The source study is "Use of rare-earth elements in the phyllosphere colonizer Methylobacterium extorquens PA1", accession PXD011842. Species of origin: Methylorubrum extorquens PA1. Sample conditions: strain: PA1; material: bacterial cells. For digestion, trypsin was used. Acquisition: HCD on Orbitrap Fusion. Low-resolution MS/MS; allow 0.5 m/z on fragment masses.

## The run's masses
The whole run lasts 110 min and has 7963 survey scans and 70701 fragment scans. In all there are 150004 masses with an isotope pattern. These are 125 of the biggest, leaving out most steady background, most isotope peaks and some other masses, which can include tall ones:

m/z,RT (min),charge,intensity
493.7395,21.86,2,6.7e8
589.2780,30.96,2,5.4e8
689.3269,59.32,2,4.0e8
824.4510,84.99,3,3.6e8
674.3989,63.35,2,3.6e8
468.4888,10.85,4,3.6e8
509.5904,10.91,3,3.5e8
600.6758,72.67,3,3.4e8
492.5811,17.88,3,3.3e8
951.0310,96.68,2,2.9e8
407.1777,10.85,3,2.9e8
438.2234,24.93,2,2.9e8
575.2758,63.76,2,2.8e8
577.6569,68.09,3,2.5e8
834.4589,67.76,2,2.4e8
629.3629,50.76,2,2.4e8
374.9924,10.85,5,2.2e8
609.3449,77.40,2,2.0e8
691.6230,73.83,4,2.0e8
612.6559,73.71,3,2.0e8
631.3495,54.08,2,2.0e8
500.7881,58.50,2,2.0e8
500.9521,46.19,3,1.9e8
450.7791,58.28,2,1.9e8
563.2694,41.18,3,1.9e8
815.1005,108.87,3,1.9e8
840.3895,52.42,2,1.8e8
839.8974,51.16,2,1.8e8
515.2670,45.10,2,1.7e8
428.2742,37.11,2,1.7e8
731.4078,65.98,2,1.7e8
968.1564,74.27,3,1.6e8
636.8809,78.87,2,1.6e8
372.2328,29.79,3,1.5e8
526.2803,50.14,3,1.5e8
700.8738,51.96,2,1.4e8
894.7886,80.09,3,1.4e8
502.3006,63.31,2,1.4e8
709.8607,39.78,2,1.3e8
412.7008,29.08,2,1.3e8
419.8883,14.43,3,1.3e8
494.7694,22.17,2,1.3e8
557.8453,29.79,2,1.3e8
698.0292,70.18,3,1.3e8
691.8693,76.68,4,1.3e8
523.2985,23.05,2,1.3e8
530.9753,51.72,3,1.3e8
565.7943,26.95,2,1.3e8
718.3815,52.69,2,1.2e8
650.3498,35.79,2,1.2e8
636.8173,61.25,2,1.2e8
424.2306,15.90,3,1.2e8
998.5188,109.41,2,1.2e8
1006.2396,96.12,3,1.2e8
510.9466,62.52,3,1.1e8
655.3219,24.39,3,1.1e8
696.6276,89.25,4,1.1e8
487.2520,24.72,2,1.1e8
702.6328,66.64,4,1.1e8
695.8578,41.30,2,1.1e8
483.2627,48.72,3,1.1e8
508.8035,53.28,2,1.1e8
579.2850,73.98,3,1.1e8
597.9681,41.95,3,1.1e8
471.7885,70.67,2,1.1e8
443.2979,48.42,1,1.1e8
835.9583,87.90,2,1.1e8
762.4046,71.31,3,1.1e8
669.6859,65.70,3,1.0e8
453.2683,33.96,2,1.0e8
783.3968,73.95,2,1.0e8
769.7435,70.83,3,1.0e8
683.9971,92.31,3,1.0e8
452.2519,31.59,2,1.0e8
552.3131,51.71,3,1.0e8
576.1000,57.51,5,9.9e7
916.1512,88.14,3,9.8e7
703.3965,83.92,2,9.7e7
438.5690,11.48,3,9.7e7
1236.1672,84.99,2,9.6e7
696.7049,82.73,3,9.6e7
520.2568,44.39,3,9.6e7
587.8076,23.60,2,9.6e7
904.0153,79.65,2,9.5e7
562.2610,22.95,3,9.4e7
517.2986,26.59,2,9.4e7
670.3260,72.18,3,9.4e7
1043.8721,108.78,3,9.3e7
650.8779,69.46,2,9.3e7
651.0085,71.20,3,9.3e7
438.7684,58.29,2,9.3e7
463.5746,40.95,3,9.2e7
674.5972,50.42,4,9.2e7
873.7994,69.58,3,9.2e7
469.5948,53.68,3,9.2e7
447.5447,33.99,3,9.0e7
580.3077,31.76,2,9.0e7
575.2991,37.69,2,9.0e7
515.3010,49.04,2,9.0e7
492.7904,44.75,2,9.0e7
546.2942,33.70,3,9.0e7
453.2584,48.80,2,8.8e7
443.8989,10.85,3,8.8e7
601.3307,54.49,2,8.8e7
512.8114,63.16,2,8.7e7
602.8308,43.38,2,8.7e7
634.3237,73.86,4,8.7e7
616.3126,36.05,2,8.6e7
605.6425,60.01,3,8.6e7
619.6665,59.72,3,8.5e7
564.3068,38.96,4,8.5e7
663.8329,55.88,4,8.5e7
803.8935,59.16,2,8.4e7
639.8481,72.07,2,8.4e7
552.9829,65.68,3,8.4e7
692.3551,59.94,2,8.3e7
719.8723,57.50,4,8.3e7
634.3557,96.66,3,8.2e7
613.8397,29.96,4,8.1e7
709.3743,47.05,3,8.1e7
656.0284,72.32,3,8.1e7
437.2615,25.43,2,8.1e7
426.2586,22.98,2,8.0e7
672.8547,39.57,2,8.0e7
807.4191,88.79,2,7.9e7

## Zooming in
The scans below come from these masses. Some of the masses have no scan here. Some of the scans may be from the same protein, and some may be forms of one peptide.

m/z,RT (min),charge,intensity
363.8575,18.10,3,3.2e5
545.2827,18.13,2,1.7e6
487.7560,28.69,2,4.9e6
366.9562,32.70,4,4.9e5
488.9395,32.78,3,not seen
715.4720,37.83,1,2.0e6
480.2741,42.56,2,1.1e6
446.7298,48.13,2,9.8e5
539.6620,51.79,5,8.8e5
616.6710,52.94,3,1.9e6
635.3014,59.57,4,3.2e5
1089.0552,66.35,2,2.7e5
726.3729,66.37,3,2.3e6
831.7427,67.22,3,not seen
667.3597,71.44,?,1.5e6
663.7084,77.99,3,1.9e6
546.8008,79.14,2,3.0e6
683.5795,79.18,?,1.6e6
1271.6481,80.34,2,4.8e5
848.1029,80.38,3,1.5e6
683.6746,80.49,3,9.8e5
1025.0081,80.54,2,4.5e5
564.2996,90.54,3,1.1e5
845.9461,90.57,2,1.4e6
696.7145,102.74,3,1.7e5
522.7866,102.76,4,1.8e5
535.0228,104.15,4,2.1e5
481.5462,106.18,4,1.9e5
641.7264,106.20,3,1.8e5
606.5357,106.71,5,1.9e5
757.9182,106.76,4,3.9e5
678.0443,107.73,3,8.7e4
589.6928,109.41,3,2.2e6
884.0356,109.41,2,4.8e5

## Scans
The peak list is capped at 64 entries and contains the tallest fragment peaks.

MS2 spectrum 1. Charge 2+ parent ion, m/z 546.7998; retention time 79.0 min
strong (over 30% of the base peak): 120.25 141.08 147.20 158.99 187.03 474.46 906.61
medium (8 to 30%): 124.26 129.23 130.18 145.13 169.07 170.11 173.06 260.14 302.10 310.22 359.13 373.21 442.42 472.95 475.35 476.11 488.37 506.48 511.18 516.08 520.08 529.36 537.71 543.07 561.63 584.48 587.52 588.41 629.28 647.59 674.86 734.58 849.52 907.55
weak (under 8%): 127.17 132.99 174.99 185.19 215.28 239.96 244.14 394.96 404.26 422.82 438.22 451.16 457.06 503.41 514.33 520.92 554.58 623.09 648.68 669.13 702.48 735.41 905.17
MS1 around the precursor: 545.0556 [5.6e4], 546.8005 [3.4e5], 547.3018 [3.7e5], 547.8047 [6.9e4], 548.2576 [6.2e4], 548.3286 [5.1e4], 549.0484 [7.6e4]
Peptide: GEGDFLTLLK, 99%
Source protein: Adenylosuccinate lyase (purB, A0A2N9AWP9, Methylorubrum extorquens)
Peak assignments:
ion	m/z
imm F	120.25
y1-H2O	129.23
y1	147.20
a2	158.99
b2-H2O	169.07
b2	187.03
b3	244.14
y2	260.14
b4	359.13
y3	373.21
y4	474.46
y4 M+1	475.35
parent-H2O(2+)	537.71
y5	587.52
y5 M+1	588.41
b7-H2O	702.48
y6	734.58
y6 M+1	735.41
y7	849.52
y8	906.61
y8 M+1	907.55

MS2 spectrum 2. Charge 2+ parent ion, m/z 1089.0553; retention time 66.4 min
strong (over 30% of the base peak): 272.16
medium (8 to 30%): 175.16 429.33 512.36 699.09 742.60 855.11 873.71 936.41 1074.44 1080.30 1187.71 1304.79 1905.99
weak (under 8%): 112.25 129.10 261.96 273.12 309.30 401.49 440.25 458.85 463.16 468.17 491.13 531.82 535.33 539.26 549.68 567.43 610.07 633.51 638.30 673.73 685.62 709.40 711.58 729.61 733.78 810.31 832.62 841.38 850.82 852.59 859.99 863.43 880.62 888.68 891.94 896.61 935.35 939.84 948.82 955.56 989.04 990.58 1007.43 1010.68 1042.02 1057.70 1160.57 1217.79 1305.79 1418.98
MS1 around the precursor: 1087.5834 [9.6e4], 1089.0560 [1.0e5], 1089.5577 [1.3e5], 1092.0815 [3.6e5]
Peptide: KEVATC[Carbamidomethyl]AISGAVGTFANIDPR, 90%
Source protein: Adenylosuccinate lyase (purB, A0A2N9AWP9, Methylorubrum extorquens)
Peak assignments:
ion	m/z
y1	175.16
y2	272.16
b5-NH3	512.36
y6	685.62
y14(2+)	709.40
b7-H2O	742.60
y7	832.62
b8	873.71
y9	990.58
parent-H2O(2+)	1080.30
y11	1160.57
b12	1187.71
y12	1217.79
y13	1304.79
y13 M+1	1305.79
b19	1905.99

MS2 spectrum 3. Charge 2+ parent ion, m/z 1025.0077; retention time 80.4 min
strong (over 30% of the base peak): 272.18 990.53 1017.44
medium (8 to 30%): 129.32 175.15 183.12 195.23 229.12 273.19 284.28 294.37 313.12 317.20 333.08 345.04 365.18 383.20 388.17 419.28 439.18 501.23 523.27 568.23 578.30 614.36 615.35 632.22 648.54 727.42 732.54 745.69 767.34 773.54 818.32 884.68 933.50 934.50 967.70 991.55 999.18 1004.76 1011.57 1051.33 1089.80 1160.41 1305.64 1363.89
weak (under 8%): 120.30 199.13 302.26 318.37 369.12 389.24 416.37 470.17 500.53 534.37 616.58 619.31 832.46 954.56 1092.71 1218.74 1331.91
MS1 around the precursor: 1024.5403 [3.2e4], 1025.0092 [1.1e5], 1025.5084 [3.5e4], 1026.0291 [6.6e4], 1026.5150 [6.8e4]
Relative to scan 2, this peptide measures about 128.10 Da lighter. Recurring here: scan 2's y1, y9 and y11. Moved by the same mass: scan 2's y12 to 1089.80 (y10 here).
Peptide: EVATC[Carbamidomethyl]AISGAVGTFANIDPR, 99%
Source protein: Adenylosuccinate lyase (purB, A0A2N9AWP9, Methylorubrum extorquens)
Peak assignments:
ion	m/z
imm F	120.30
y1	175.15
b2	229.12
y2 or a3	272.18
y3-H2O	369.12
b4-H2O	383.20
y4	500.53
y5	614.36
b6	632.22
b7-H2O	727.42
y8	933.50
y9	990.53
y9 M+1	991.55
y10	1089.80
y11	1160.41

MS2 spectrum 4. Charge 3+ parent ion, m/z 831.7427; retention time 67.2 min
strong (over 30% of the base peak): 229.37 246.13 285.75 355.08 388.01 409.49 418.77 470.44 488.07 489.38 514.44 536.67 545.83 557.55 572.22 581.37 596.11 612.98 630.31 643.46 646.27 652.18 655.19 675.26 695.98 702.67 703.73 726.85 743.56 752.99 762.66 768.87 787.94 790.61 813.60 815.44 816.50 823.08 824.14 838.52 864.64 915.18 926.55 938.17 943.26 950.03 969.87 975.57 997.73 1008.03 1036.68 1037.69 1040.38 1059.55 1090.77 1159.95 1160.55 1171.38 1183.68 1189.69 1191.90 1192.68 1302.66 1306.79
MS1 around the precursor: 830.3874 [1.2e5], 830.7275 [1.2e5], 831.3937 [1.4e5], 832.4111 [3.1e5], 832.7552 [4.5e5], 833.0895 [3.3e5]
Peptide: FVHQGMTSSDVLDTC[Carbamidomethyl]LNVQLTK, 90%
Source protein: Adenylosuccinate lyase (purB, A0A2N9AWP9, Methylorubrum extorquens)
Peak assignments:
ion	m/z
y4	489.38
b10(2+)	545.83
y12(2+)	702.67
y7	815.44
y8	975.57
b12	1302.66

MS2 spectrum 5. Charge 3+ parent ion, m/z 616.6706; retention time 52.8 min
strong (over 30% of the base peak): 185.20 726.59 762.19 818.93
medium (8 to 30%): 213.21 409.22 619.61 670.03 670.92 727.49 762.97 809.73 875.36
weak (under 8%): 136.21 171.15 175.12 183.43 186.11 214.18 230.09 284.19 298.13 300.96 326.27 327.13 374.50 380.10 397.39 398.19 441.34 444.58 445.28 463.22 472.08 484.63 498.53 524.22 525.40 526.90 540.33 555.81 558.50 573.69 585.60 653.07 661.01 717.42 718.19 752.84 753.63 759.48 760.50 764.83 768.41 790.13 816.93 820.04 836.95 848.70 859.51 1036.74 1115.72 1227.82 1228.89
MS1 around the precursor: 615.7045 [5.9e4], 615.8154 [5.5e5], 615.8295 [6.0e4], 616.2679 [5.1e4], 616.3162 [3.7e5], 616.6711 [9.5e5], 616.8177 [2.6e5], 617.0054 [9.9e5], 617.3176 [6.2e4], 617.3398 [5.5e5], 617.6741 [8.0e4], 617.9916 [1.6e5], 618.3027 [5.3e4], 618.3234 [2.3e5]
Peptide: VLLALTQGGVSREDAYR, 99%
Source protein: Adenylosuccinate lyase (purB, A0A2N9AWP9, Methylorubrum extorquens)
Peak assignments:
ion	m/z
y1	175.12
a2	185.20
b2	213.21
b3	326.27
b4	397.39
y3	409.22
y4	524.22
y9(2+)	526.90
y11(2+)	619.61
y12(2+)	670.03
y13-H2O(2+)	717.42
y13(2+)	726.59
y14(2+)	762.19
y15-H2O(2+)	809.73
y16(2+)	875.36

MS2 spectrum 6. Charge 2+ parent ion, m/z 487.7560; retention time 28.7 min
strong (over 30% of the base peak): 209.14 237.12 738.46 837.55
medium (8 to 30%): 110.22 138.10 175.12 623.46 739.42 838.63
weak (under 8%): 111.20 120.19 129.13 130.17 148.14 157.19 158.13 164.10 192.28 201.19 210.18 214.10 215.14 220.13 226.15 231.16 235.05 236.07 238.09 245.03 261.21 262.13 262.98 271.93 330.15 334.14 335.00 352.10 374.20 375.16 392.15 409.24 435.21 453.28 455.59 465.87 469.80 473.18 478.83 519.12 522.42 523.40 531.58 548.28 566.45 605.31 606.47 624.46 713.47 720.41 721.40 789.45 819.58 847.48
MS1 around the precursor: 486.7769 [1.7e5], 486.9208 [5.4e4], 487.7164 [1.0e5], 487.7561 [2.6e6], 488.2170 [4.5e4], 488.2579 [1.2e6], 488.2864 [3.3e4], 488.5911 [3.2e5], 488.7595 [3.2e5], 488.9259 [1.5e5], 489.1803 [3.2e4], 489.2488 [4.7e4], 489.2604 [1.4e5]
Peptide: HVDTIFSR, 99%
Source protein: Adenylosuccinate lyase (purB, A0A2N9AWP9, Methylorubrum extorquens)
Peak assignments:
ion	m/z
y1-H2O	157.19
y1-NH3	158.13
y1	175.12
a2	209.14
b2	237.12
y2	262.13
b3-H2O	334.14
b3	352.10
y3-NH3	392.15
y3	409.24
parent-H2O(2+)	478.83
y4	522.42
y4 M+1	523.40
b5-H2O	548.28
b5	566.45
y5-H2O	605.31
y5	623.46
y5 M+1	624.46
y6-H2O	720.41
y6-NH3	721.40
y6	738.46
y6 M+1	739.42
y7	837.55
y7 M+1	838.63

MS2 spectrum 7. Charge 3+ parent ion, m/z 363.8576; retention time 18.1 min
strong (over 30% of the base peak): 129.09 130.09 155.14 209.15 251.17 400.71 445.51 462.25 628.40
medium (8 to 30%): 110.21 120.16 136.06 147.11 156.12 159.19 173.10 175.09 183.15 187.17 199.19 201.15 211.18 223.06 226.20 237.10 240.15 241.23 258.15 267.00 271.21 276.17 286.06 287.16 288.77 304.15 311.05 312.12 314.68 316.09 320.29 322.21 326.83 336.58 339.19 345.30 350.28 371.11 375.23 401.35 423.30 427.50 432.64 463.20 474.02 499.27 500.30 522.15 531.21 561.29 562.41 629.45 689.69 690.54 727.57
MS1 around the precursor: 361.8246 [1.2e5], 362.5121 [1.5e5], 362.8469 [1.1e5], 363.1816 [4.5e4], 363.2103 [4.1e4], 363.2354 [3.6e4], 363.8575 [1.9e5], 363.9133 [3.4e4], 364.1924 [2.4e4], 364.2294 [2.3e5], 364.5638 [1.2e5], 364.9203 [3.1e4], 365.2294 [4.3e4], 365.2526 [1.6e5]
Peptide: EAAEKVWEK, 99%
Source protein: Adenylosuccinate lyase (purB, A0A2N9AWP9, Methylorubrum extorquens)
Peak assignments:
ion	m/z
y1-H2O	129.09
y1	147.11
imm W	159.19
a2	173.10
b2 or b4(2+)	201.15
y2-H2O	258.15
y2	276.17
b6(2+)	314.68
y5(2+)	345.30
y7(2+)	445.51
y3	462.25
y3 M+1	463.20
y4	561.29
y4 M+1	562.41
b6	628.40
b6 M+1	629.45

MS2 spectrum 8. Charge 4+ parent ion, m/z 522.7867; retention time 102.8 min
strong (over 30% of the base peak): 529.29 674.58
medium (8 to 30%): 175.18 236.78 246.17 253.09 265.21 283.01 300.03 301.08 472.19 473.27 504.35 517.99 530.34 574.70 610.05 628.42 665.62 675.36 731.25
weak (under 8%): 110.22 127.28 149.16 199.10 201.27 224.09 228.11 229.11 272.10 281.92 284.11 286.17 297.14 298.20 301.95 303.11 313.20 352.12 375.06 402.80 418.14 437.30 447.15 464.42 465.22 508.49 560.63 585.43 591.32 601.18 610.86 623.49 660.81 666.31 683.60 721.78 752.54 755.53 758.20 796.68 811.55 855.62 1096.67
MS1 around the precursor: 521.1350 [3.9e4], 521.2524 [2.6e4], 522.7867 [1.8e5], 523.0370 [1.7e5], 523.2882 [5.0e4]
Peptide: HDVIAFLTHLAEIVGPEAR, 99%
Source protein: Adenylosuccinate lyase (purB, A0A2N9AWP9, Methylorubrum extorquens)
Peak assignments:
ion	m/z
y1	175.18
y2-H2O	228.11
y4(2+)	236.78
y2	246.17
b2	253.09
y5(2+)	265.21
b3	352.12
a4	437.30
b4	465.22
y4	472.19
y4 M+1	473.27
b9(2+)	517.99
y5	529.29
y5 M+1	530.34
b10(2+)	574.70
b11(2+)	610.05
y6	628.42
b12-H2O(2+)	665.62
b12(2+)	674.58
b13(2+)	731.25

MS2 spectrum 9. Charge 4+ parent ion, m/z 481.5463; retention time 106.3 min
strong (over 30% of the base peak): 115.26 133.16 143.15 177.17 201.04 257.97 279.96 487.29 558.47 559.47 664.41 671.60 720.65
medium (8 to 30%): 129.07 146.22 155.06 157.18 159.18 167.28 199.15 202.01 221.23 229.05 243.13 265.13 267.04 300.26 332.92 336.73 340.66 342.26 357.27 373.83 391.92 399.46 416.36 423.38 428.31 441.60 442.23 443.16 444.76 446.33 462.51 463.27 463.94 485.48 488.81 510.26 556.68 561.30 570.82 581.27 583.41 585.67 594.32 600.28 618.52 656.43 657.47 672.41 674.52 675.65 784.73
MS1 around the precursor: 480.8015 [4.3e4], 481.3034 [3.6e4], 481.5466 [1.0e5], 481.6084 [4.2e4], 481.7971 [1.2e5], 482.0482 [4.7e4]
Peptide: AADILIKDLDALLAALKR, 99%
Source protein: Adenylosuccinate lyase (purB, A0A2N9AWP9, Methylorubrum extorquens)
Peak assignments:
ion	m/z
a2	115.26
b2	143.15
y1-H2O	157.18
b3	257.97
y5(2+)	279.96
y3	416.36
y4	487.29
y5	558.47
y5 M+1	559.47
y6	671.60
y6 M+1	672.41
y13(2+)	720.65
y7	784.73

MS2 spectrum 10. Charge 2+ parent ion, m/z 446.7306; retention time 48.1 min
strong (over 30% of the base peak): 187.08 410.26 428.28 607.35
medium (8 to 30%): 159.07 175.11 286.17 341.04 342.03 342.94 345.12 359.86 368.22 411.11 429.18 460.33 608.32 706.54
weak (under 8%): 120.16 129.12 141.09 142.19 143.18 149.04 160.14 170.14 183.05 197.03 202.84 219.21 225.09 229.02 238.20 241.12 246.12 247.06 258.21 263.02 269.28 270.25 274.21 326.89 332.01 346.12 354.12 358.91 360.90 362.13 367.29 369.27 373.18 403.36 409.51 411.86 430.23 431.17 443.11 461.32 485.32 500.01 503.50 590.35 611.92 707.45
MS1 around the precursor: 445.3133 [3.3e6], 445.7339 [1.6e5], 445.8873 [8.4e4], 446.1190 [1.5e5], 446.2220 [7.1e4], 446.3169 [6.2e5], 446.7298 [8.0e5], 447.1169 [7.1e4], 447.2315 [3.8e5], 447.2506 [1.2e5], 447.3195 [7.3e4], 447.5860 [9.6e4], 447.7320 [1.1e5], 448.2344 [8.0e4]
Peptide: DAVFDVAR, 99%
Source protein: Adenylosuccinate lyase (purB, A0A2N9AWP9, Methylorubrum extorquens)
Peak assignments:
ion	m/z
imm F	120.16
a2	159.07
y1	175.11
b2	187.08
y2	246.12
b3	286.17
y3	345.12
y4	460.33
y4 M+1	461.32
y5	607.35
y5 M+1	608.32
y6	706.54
y6 M+1	707.45

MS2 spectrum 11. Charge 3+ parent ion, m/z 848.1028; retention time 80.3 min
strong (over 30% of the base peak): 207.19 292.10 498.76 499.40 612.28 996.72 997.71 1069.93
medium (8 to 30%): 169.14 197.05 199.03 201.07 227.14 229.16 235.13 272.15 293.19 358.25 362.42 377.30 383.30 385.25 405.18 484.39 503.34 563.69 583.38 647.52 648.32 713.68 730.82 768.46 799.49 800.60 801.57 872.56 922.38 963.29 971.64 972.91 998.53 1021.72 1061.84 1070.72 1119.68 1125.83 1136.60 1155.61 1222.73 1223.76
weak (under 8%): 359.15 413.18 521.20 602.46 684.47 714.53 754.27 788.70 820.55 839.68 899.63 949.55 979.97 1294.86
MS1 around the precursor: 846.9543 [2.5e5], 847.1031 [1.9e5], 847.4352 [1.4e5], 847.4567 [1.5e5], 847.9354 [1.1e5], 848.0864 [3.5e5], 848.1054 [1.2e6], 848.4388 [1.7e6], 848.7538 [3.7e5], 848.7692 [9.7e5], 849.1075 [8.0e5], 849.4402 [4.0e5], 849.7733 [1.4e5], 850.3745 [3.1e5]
Peptide: VEEYVAEQMGLAPEPVSTQVIPR, 99%
Source protein: Adenylosuccinate lyase (purB, A0A2N9AWP9, Methylorubrum extorquens)
Peak assignments:
ion	m/z
a2	201.07
b2	229.16
y2	272.15
b3	358.25
y3	385.25
y4	484.39
y9(2+)	498.76
b4-H2O	503.34
b4	521.20
y10(2+)	563.69
b5-H2O	602.46
y5 or y11(2+)	612.28
y12(2+)	647.52
y6	713.68
y6 M+1	714.53
y7	800.60
y7 M+1	801.57
b7	820.55
y8	899.63
y9	996.72
y9 M+1	997.71
y10	1125.83
b10	1136.60
y11	1222.73
y11 M+1	1223.76

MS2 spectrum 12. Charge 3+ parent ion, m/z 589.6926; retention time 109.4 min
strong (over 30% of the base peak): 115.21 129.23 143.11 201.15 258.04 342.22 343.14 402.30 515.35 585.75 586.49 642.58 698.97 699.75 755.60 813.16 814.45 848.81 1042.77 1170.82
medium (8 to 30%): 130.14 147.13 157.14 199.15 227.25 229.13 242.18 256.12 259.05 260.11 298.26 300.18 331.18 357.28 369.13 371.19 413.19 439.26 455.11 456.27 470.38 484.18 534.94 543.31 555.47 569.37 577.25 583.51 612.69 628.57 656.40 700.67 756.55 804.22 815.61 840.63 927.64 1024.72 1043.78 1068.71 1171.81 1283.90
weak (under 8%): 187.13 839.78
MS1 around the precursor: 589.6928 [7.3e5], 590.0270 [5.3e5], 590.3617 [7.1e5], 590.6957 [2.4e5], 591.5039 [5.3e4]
Relative to scan 9, the neutral mass is about 156.10 Da lighter. Shared peaks include scan 9's b2 and b3. Moved by the same mass: scan 9's y3 to 260.11 (y2 here), y4 to 331.18 (y3 here), y5 to 402.30 (y4 here), y6 to 515.35 (y5 here), y7 to 628.57 (y6 here).
Peptide: AADILIKDLDALLAALK, 99%
Source protein: Adenylosuccinate lyase (purB, A0A2N9AWP9, Methylorubrum extorquens)
Peak assignments:
ion	m/z
a2	115.21
y1-H2O	129.23
b2	143.11
y1	147.13
y2-H2O	242.18
b3	258.04
y2	260.11
y3	331.18
b4	371.19
y4	402.30
b5	484.18
y5	515.35
b10(2+)	534.94
a6	569.37
y11(2+)	585.75
y6	628.57
y12(2+)	642.58
y13(2+)	698.97
y14(2+)	755.60
y15-H2O(2+)	804.22
y15(2+)	813.16
y8	814.45
y8 M+1	815.61
y16-H2O(2+)	839.78
b8	840.63
y16(2+)	848.81
y9	927.64
y10	1042.77
y10 M+1	1043.78
b10	1068.71
y11	1170.82
y11 M+1	1171.81
y12	1283.90

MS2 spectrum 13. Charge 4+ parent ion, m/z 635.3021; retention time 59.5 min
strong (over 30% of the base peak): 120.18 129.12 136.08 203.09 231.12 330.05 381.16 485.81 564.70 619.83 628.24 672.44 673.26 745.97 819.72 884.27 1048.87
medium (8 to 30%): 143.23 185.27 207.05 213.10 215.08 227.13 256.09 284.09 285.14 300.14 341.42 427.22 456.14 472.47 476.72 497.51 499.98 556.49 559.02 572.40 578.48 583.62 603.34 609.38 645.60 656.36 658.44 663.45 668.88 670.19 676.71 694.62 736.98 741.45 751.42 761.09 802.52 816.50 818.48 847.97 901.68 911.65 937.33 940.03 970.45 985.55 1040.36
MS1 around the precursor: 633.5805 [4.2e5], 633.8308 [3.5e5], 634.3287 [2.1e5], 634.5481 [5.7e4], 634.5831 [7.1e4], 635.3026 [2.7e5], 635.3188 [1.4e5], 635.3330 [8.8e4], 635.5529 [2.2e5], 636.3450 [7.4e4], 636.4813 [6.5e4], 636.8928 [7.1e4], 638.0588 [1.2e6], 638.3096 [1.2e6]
Peptide: TEVLEAEEFFSEGQKGSSAMPHK, 99%
Source protein: Adenylosuccinate lyase (purB, A0A2N9AWP9, Methylorubrum extorquens)
Peak assignments:
ion	m/z
imm F	120.18
y1-H2O	129.12
a2	203.09
b2-H2O	213.10
b2	231.12
y2	284.09
b3	330.05
y3	381.16
y11(2+)	564.70
b5	572.40
y6	670.19
y13(2+)	672.44
y14(2+)	745.97
y15(2+)	819.72
y16(2+)	884.27
y19(2+)	1048.87

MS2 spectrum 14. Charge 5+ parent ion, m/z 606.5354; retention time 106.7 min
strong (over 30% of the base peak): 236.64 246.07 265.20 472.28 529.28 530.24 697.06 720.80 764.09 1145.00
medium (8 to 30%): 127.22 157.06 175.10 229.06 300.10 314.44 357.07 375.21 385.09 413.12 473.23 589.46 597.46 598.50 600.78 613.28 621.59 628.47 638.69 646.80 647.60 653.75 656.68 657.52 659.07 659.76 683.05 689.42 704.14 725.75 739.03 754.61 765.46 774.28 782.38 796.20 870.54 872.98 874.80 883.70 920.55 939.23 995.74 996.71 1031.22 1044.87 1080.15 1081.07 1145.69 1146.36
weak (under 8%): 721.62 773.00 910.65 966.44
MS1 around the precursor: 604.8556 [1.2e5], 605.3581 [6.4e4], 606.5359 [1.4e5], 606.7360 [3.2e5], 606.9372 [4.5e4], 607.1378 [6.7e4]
Against scan 8, the neutral mass is about 940.52 Da heavier. The peaks in common include that scan's y1, y2, y4, y4(2+), y5, y5(2+) and y6. Shifted by that mass, divided by the ion's charge: that scan's b11(2+) to 1080.15 (b20(2+) here), b12(2+) to 1145.00 (b21(2+) here).
Peptide: IDAIEAVTKHDVIAFLTHLAEIVGPEAR, 99%
Source protein: Adenylosuccinate lyase (purB, A0A2N9AWP9, Methylorubrum extorquens)
Peak assignments:
ion	m/z
y1-H2O	157.06
y1	175.10
b2	229.06
y4(2+)	236.64
y2	246.07
y5(2+)	265.20
b3	300.10
y3	375.21
b4	413.12
y4	472.28
y4 M+1	473.23
y5	529.28
b11(2+)	597.46
b6	613.28
y6	628.47
b12(2+) or y12(2+)	646.80
y19(3+) or b19(3+)	697.06
b20(3+)	720.80
b14(2+)	739.03
y21(3+)	773.00
y8	870.54
y19(2+) or b19(2+)	1044.87
b20(2+)	1080.15
b21(2+)	1145.00

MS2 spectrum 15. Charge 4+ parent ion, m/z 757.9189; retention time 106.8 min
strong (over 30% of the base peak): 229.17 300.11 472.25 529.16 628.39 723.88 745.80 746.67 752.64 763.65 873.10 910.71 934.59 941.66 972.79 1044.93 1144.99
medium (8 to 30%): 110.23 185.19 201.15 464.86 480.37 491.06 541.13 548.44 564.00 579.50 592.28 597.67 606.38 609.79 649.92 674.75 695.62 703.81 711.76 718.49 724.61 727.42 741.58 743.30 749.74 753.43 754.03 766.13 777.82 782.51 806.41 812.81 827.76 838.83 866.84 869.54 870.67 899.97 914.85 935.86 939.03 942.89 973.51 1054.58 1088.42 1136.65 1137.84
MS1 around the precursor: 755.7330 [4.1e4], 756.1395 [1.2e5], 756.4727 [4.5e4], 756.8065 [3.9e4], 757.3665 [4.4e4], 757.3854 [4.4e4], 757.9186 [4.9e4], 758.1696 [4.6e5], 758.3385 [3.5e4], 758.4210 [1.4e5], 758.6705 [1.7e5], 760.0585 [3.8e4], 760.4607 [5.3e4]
Same neutral mass as scan 14, at another charge and at about the same time. The peaks in common include scan 14's b2, b3, b11(2+), b21(2+), y4, y5, y6 and y8.
Peptide: IDAIEAVTKHDVIAFLTHLAEIVGPEAR, 99%
Source protein: Adenylosuccinate lyase (purB, A0A2N9AWP9, Methylorubrum extorquens)
Peak assignments:
ion	m/z
imm H	110.23
a2	201.15
b2	229.17
b3	300.11
y4	472.25
y5	529.16
b11(2+)	597.67
y6	628.39
b13(2+) or y13(2+)	703.81
y7	741.58
b21(3+)	763.65
y22(3+)	806.41
y15(2+) or b15(2+)	812.81
y8	870.67
y24(3+)	873.10
y25(3+) or b17-H2O(2+)	910.71
y26(3+)	934.59
y9 or b9	941.66
y27(3+)	972.79
y19(2+) or b19(2+)	1044.93
y10	1054.58
b21(2+)	1144.99

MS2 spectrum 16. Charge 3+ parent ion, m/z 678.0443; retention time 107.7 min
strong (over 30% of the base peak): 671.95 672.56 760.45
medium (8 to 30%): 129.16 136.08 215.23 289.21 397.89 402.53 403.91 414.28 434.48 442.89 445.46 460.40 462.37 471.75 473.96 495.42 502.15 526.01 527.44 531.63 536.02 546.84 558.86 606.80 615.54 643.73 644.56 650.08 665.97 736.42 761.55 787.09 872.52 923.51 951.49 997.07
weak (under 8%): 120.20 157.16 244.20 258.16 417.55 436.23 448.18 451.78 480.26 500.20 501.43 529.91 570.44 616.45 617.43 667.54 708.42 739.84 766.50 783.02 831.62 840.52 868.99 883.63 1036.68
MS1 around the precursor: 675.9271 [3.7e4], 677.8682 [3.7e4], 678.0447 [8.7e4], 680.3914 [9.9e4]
Peptide: [Carbamyl]-LTGVIDKLLIYPEQMQK, 75%
Source protein: Adenylosuccinate lyase (purB, A0A2N9AWP9, Methylorubrum extorquens), if the peptide is right
Peak assignments:
ion	m/z
a1 or y1-H2O	129.16
imm Y	136.08
b1	157.16
b4	414.28
y7(2+)	462.37
b5	527.44
parent-H2O(3+)	671.95
y6	760.45
y6 M+1	761.55
b8	883.63
y7	923.51
y8	1036.68

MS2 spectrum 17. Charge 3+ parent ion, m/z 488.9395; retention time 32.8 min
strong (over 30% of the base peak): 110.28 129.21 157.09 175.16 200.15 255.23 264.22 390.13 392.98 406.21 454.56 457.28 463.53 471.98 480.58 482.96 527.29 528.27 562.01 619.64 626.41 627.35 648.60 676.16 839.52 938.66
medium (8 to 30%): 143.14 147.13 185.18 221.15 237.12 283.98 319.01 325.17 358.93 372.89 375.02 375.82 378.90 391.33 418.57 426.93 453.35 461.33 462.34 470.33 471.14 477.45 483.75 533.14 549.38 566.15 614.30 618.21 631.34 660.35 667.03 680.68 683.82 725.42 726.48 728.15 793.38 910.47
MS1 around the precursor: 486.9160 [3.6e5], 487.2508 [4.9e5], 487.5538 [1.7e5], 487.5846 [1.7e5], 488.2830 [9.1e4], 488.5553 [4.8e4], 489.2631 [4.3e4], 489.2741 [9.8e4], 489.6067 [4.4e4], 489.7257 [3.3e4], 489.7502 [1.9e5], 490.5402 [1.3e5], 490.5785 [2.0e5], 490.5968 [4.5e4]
Peptide: NLDRLGGLVHSQR, 99%
Source protein: Adenylosuccinate lyase (purB, A0A2N9AWP9, Methylorubrum extorquens)
Peak assignments:
ion	m/z
imm H	110.28
y1	175.16
a2	200.15
y4(2+)	264.22
b3-H2O	325.17
y3	390.13
y3 M+1	391.33
parent-H2O(3+)	482.96
y4	527.29
y4 M+1	528.27
y10(2+)	562.01
y11(2+)	619.64
y5	626.41
y5 M+1	627.35
y12-H2O(2+)	667.03
y12(2+)	676.16
b7	726.48
b8	839.52
b9	938.66

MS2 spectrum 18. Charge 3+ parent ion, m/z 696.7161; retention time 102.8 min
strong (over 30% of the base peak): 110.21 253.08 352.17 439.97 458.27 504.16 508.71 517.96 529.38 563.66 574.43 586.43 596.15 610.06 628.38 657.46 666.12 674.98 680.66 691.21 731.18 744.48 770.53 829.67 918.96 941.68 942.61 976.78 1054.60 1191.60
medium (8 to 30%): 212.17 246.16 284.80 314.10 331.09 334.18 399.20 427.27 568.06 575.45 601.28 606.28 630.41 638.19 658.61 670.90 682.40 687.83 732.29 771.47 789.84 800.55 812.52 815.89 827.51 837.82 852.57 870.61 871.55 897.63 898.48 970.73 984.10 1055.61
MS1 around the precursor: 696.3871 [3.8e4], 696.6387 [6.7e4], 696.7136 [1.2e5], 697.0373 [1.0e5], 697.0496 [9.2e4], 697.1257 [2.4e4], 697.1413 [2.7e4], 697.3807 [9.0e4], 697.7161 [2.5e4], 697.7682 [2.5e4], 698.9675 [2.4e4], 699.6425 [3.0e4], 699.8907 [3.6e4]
The same neutral mass as scan 8, in a different charge state and at about the same time. The peaks in common include that scan's b3, b9(2+), b10(2+), b11(2+), b13(2+), y2, y5 and y6.
Peptide: HDVIAFLTHLAEIVGPEAR, 99%
Source protein: Adenylosuccinate lyase (purB, A0A2N9AWP9, Methylorubrum extorquens)
Peak assignments:
ion	m/z
imm H	110.21
y2	246.16
b2	253.08
b3-H2O	334.18
b3	352.17
b7(2+)	399.20
b9(2+)	517.96
y5	529.38
b10(2+)	574.43
y11(2+)	596.15
b11(2+)	610.06
y6	628.38
b13(2+)	731.18
y15(2+)	812.52
y8-H2O	852.57
y8	870.61
b8	897.63
y17(2+)	918.96
y10	1054.60
y10 M+1	1055.61
y11	1191.60

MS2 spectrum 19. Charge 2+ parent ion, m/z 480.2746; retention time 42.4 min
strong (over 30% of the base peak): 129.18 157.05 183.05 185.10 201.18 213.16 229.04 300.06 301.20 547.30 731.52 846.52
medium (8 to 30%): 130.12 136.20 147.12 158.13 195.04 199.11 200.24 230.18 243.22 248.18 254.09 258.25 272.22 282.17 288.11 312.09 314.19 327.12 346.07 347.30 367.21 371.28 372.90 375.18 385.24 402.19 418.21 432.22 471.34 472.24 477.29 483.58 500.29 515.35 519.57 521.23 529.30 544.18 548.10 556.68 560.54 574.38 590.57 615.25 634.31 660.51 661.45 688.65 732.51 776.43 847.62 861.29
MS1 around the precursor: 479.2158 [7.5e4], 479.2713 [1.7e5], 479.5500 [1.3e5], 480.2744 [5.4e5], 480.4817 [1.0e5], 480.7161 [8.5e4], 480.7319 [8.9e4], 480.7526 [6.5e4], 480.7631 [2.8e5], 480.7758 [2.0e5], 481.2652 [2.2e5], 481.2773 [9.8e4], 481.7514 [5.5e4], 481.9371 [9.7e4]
Peptide: IDAIEAVTK, 99%
Source protein: Adenylosuccinate lyase (purB, A0A2N9AWP9, Methylorubrum extorquens)
Peak assignments:
ion	m/z
y1-H2O	129.18
y1	147.12
a2	201.18
b2	229.04
y2	248.18
a3	272.22
b3-H2O	282.17
b3	300.06
y3	347.30
y4	418.21
parent-H2O(2+)	471.34
y5	547.30
y6	660.51
y7	731.52
y7 M+1	732.51
y8	846.52
y8 M+1	847.62

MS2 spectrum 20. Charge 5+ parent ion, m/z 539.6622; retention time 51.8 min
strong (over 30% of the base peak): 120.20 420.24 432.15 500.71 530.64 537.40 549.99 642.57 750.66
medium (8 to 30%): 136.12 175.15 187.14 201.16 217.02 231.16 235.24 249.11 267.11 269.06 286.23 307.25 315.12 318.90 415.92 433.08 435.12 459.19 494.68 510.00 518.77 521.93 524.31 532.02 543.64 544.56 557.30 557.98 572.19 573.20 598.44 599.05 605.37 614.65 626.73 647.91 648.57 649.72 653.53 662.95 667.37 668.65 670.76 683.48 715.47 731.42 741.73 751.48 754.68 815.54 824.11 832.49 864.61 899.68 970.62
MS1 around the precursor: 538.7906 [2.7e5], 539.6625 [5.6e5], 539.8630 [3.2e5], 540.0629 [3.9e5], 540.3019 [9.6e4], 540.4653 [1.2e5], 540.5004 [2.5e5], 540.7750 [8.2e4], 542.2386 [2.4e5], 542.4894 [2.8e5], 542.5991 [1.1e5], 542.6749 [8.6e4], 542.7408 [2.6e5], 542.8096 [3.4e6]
Against scan 13, the neutral mass is about 156.10 Da heavier. Recurring here: that scan's b2 and b5. Shifted by that mass, divided by the ion's charge: scan 13's y3 to 537.40 (y4 here), y11(2+) to 642.57 (y12(2+) here), y13(2+) to 750.66 (y14(2+) here), y14(2+) to 824.11 (y15(2+) here).
Peptide: TEVLEAEEFFSEGQKGSSAMPHKR, 99%
Source protein: Adenylosuccinate lyase (purB, A0A2N9AWP9, Methylorubrum extorquens)
Peak assignments:
ion	m/z
imm F	120.20
y1	175.15
b2	231.16
y2-NH3	286.23
y14(3+)	500.71
y4	537.40
y15(3+) or y10(2+)	549.99
b5	572.19
y12(2+)	642.57
y14(2+)	750.66
y15(2+)	824.11
y9	970.62

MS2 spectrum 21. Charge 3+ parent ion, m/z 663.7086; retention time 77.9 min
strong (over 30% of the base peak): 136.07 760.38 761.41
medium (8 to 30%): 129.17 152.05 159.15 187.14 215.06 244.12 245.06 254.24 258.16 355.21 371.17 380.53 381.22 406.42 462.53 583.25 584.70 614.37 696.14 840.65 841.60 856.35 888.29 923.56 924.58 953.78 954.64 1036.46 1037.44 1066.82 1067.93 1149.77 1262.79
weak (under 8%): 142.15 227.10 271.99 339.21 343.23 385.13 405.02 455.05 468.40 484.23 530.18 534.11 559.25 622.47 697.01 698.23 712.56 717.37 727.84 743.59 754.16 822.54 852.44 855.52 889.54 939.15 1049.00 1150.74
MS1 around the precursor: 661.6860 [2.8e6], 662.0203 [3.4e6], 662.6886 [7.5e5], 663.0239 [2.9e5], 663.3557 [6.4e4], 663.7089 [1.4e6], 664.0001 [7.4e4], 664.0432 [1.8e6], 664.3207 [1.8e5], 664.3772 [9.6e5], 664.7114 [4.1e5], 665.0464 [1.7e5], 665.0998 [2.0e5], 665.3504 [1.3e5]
Peptide: LTGVIDKLLIYPEQMQK, 99%
Source protein: Adenylosuccinate lyase (purB, A0A2N9AWP9, Methylorubrum extorquens)
Peak assignments:
ion	m/z
y1-H2O	129.17
imm Y	136.07
a2	187.14
b2	215.06
b3-H2O	254.24
b4	371.17
y3	406.42
y7(2+)	462.53
b9-H2O(2+)	468.40
b5	484.23
b10(2+)	534.11
y11(2+)	696.14
y6-NH3	743.59
y6	760.38
y6 M+1	761.41
b8-H2O	822.54
b8	840.65
b8 M+1	841.60
y15(2+)	888.29
y7	923.56
y7 M+1	924.58
b9	953.78
b9 M+1	954.64
y8	1036.46
y8 M+1	1037.44
b10	1066.82
b10 M+1	1067.93
y9	1149.77
y9 M+1	1150.74
y10	1262.79

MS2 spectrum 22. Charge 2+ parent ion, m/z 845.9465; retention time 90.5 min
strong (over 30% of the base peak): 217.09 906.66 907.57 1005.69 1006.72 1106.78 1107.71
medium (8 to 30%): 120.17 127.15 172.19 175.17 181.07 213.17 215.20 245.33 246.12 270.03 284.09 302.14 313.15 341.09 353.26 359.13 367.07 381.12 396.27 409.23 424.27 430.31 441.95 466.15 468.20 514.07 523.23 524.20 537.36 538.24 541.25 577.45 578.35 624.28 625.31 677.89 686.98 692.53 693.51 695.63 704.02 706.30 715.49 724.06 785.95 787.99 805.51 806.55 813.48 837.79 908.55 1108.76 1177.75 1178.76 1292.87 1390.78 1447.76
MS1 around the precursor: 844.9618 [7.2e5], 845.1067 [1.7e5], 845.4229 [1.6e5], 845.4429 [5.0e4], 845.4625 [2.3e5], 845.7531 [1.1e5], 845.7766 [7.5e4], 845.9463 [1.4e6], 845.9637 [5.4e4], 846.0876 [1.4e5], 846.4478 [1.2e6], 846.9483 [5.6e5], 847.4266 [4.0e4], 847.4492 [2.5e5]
Peptide: MIGPDATVTLDFALAR, 99%
Source protein: Adenylosuccinate lyase (purB, A0A2N9AWP9, Methylorubrum extorquens)
Peak assignments:
ion	m/z
imm F	120.17
y1	175.17
a2	217.09
b2	245.33
b3	302.14
y4	430.31
y5	577.45
y6	692.53
y13(2+)	695.63
y14(2+)	724.06
y7	805.51
y8	906.66
y8 M+1	907.57
y9	1005.69
y9 M+1	1006.72
y10	1106.78
y10 M+1	1107.71
y11	1177.75
y12	1292.87

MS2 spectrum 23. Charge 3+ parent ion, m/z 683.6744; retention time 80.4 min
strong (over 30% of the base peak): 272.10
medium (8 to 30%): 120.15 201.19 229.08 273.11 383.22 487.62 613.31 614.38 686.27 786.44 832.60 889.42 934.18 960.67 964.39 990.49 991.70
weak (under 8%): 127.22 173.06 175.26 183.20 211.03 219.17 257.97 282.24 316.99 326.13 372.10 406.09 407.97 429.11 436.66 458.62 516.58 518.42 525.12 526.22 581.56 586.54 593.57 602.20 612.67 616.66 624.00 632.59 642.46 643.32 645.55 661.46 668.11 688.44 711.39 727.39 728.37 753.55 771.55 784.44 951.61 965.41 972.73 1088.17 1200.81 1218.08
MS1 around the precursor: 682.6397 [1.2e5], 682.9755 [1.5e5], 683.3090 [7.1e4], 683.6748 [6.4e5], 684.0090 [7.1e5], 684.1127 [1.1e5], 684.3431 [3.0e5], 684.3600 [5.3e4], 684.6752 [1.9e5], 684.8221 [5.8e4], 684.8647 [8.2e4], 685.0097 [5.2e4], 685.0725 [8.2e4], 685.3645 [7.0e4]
The same neutral mass as scan 3, in a different charge state and at about the same time. Recurring here: scan 3's b2, y1, y5 and y9.
Peptide: EVATC[Carbamidomethyl]AISGAVGTFANIDPR, 99%
Source protein: Adenylosuccinate lyase (purB, A0A2N9AWP9, Methylorubrum extorquens)
Peak assignments:
ion	m/z
imm F	120.15
y1	175.26
a2	201.19
b2	229.08
y2	272.10
b3-H2O	282.24
b4-H2O	383.22
y5	614.38
b7-H2O	727.39
y7 or b8	832.60
b9	889.42
y19(2+) or b10	960.67
y9	990.49

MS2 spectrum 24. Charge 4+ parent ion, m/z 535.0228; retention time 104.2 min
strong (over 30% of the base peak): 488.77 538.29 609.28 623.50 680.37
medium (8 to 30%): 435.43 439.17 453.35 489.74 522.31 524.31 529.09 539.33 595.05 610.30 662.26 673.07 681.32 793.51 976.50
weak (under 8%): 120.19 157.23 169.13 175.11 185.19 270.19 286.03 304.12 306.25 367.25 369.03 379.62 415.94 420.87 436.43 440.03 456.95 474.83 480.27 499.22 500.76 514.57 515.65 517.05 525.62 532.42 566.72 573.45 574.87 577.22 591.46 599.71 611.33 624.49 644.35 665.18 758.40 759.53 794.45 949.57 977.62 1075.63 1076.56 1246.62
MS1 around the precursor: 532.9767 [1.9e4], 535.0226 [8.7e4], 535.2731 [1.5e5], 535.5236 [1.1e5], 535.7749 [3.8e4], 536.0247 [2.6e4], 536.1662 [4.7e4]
Peptide: DRHAMFFAVLGVIASSMER, 99%
Source protein: Adenylosuccinate lyase (purB, A0A2N9AWP9, Methylorubrum extorquens)
Peak assignments:
ion	m/z
imm F	120.19
y1-H2O	157.23
y1	175.11
y2	304.12
b5(2+)	306.25
y3	435.43
y3 M+1	436.43
b7(2+)	453.35
b4	480.27
b8(2+)	488.77
y4	522.31
b9(2+)	538.29
b10(2+)	595.05
y5	609.28
y5 M+1	610.30
b11(2+)	623.50
b12(2+)	673.07
y6	680.37
y6 M+1	681.32
b6	758.40
y7	793.51
y7 M+1	794.45
y9	949.57
b8	976.50
b8 M+1	977.62
b9	1075.63
b9 M+1	1076.56

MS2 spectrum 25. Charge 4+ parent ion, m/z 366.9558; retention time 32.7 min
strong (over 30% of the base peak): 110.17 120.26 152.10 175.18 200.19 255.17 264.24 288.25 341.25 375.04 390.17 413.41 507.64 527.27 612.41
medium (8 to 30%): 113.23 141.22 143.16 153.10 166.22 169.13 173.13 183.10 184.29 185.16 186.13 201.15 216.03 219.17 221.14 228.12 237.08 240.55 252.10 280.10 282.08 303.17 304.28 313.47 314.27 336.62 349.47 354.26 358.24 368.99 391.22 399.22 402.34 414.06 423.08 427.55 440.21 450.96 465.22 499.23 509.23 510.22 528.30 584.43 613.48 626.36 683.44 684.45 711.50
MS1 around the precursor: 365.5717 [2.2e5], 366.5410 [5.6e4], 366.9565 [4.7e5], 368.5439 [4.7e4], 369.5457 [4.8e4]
Same neutral mass as scan 17, at another charge and at about the same time. Shared peaks include that scan's y1, y3, y4, y4(2+) and y5.
Peptide: NLDRLGGLVHSQR, 99%
Source protein: Adenylosuccinate lyase (purB, A0A2N9AWP9, Methylorubrum extorquens)
Peak assignments:
ion	m/z
imm H	110.17
y2(2+)	152.10
y1	175.18
a2	200.19
b2	228.12
y4(2+)	264.24
y2	303.17
y10(3+)	375.04
y3	390.17
y3 M+1	391.22
y11(3+)	413.41
y8(2+)	427.55
b4	499.23
y4	527.27
y4 M+1	528.30
b5	612.41
b5 M+1	613.48
y5	626.36

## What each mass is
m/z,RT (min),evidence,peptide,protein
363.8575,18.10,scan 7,EAAEKVWEK,purB
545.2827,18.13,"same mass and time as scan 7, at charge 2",EAAEKVWEK,purB
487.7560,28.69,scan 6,HVDTIFSR,purB
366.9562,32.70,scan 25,NLDRLGGLVHSQR,purB
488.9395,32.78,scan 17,NLDRLGGLVHSQR,purB
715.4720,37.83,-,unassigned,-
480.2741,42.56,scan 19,IDAIEAVTK,purB
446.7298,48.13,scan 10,DAVFDVAR,purB
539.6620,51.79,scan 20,TEVLEAEEFFSEGQKGSSAMPHKR,purB
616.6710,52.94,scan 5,VLLALTQGGVSREDAYR,purB
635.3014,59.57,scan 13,TEVLEAEEFFSEGQKGSSAMPHK,purB
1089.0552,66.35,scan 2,KEVATC[Carbamidomethyl]AISGAVGTFANIDPR,purB
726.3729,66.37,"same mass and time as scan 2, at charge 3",KEVATC[Carbamidomethyl]AISGAVGTFANIDPR,purB
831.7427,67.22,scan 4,FVHQGMTSSDVLDTC[Carbamidomethyl]LNVQLTK,purB
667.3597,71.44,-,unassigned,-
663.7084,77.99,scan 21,LTGVIDKLLIYPEQMQK,purB
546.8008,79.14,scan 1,GEGDFLTLLK,purB
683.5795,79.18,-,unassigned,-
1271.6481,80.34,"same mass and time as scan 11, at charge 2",VEEYVAEQMGLAPEPVSTQVIPR,purB
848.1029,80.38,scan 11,VEEYVAEQMGLAPEPVSTQVIPR,purB
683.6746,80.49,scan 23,EVATC[Carbamidomethyl]AISGAVGTFANIDPR,purB
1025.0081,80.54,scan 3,EVATC[Carbamidomethyl]AISGAVGTFANIDPR,purB
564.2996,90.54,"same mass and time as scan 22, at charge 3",MIGPDATVTLDFALAR,purB
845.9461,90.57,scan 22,MIGPDATVTLDFALAR,purB
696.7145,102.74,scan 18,HDVIAFLTHLAEIVGPEAR,purB
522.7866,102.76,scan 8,HDVIAFLTHLAEIVGPEAR,purB
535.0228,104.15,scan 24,DRHAMFFAVLGVIASSMER,purB
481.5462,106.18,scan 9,AADILIKDLDALLAALKR,purB
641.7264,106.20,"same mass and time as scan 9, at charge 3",AADILIKDLDALLAALKR,purB
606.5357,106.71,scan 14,IDAIEAVTKHDVIAFLTHLAEIVGPEAR,purB
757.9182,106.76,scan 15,IDAIEAVTKHDVIAFLTHLAEIVGPEAR,purB
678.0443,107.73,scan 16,[Carbamyl]-LTGVIDKLLIYPEQMQK (uncertain),"purB, if the peptide is right"
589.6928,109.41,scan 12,AADILIKDLDALLAALK,purB
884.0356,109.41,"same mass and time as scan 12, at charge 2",AADILIKDLDALLAALK,purB

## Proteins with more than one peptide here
- Scans 1, 2, 3, 4, 5, 6, 7, 8, 9, 10, 11, 12, 13, 14, 15, 17, 18, 19, 20, 21, 22, 23, 24 and 25: 20 peptides of Adenylosuccinate lyase (purB, A0A2N9AWP9, Methylorubrum extorquens). These scans cover residues 43-51, 54-129, 176-238, 249-272, 314-376, 388-397 and 423-430 of its 435 residues. Scan 16 may belong here too.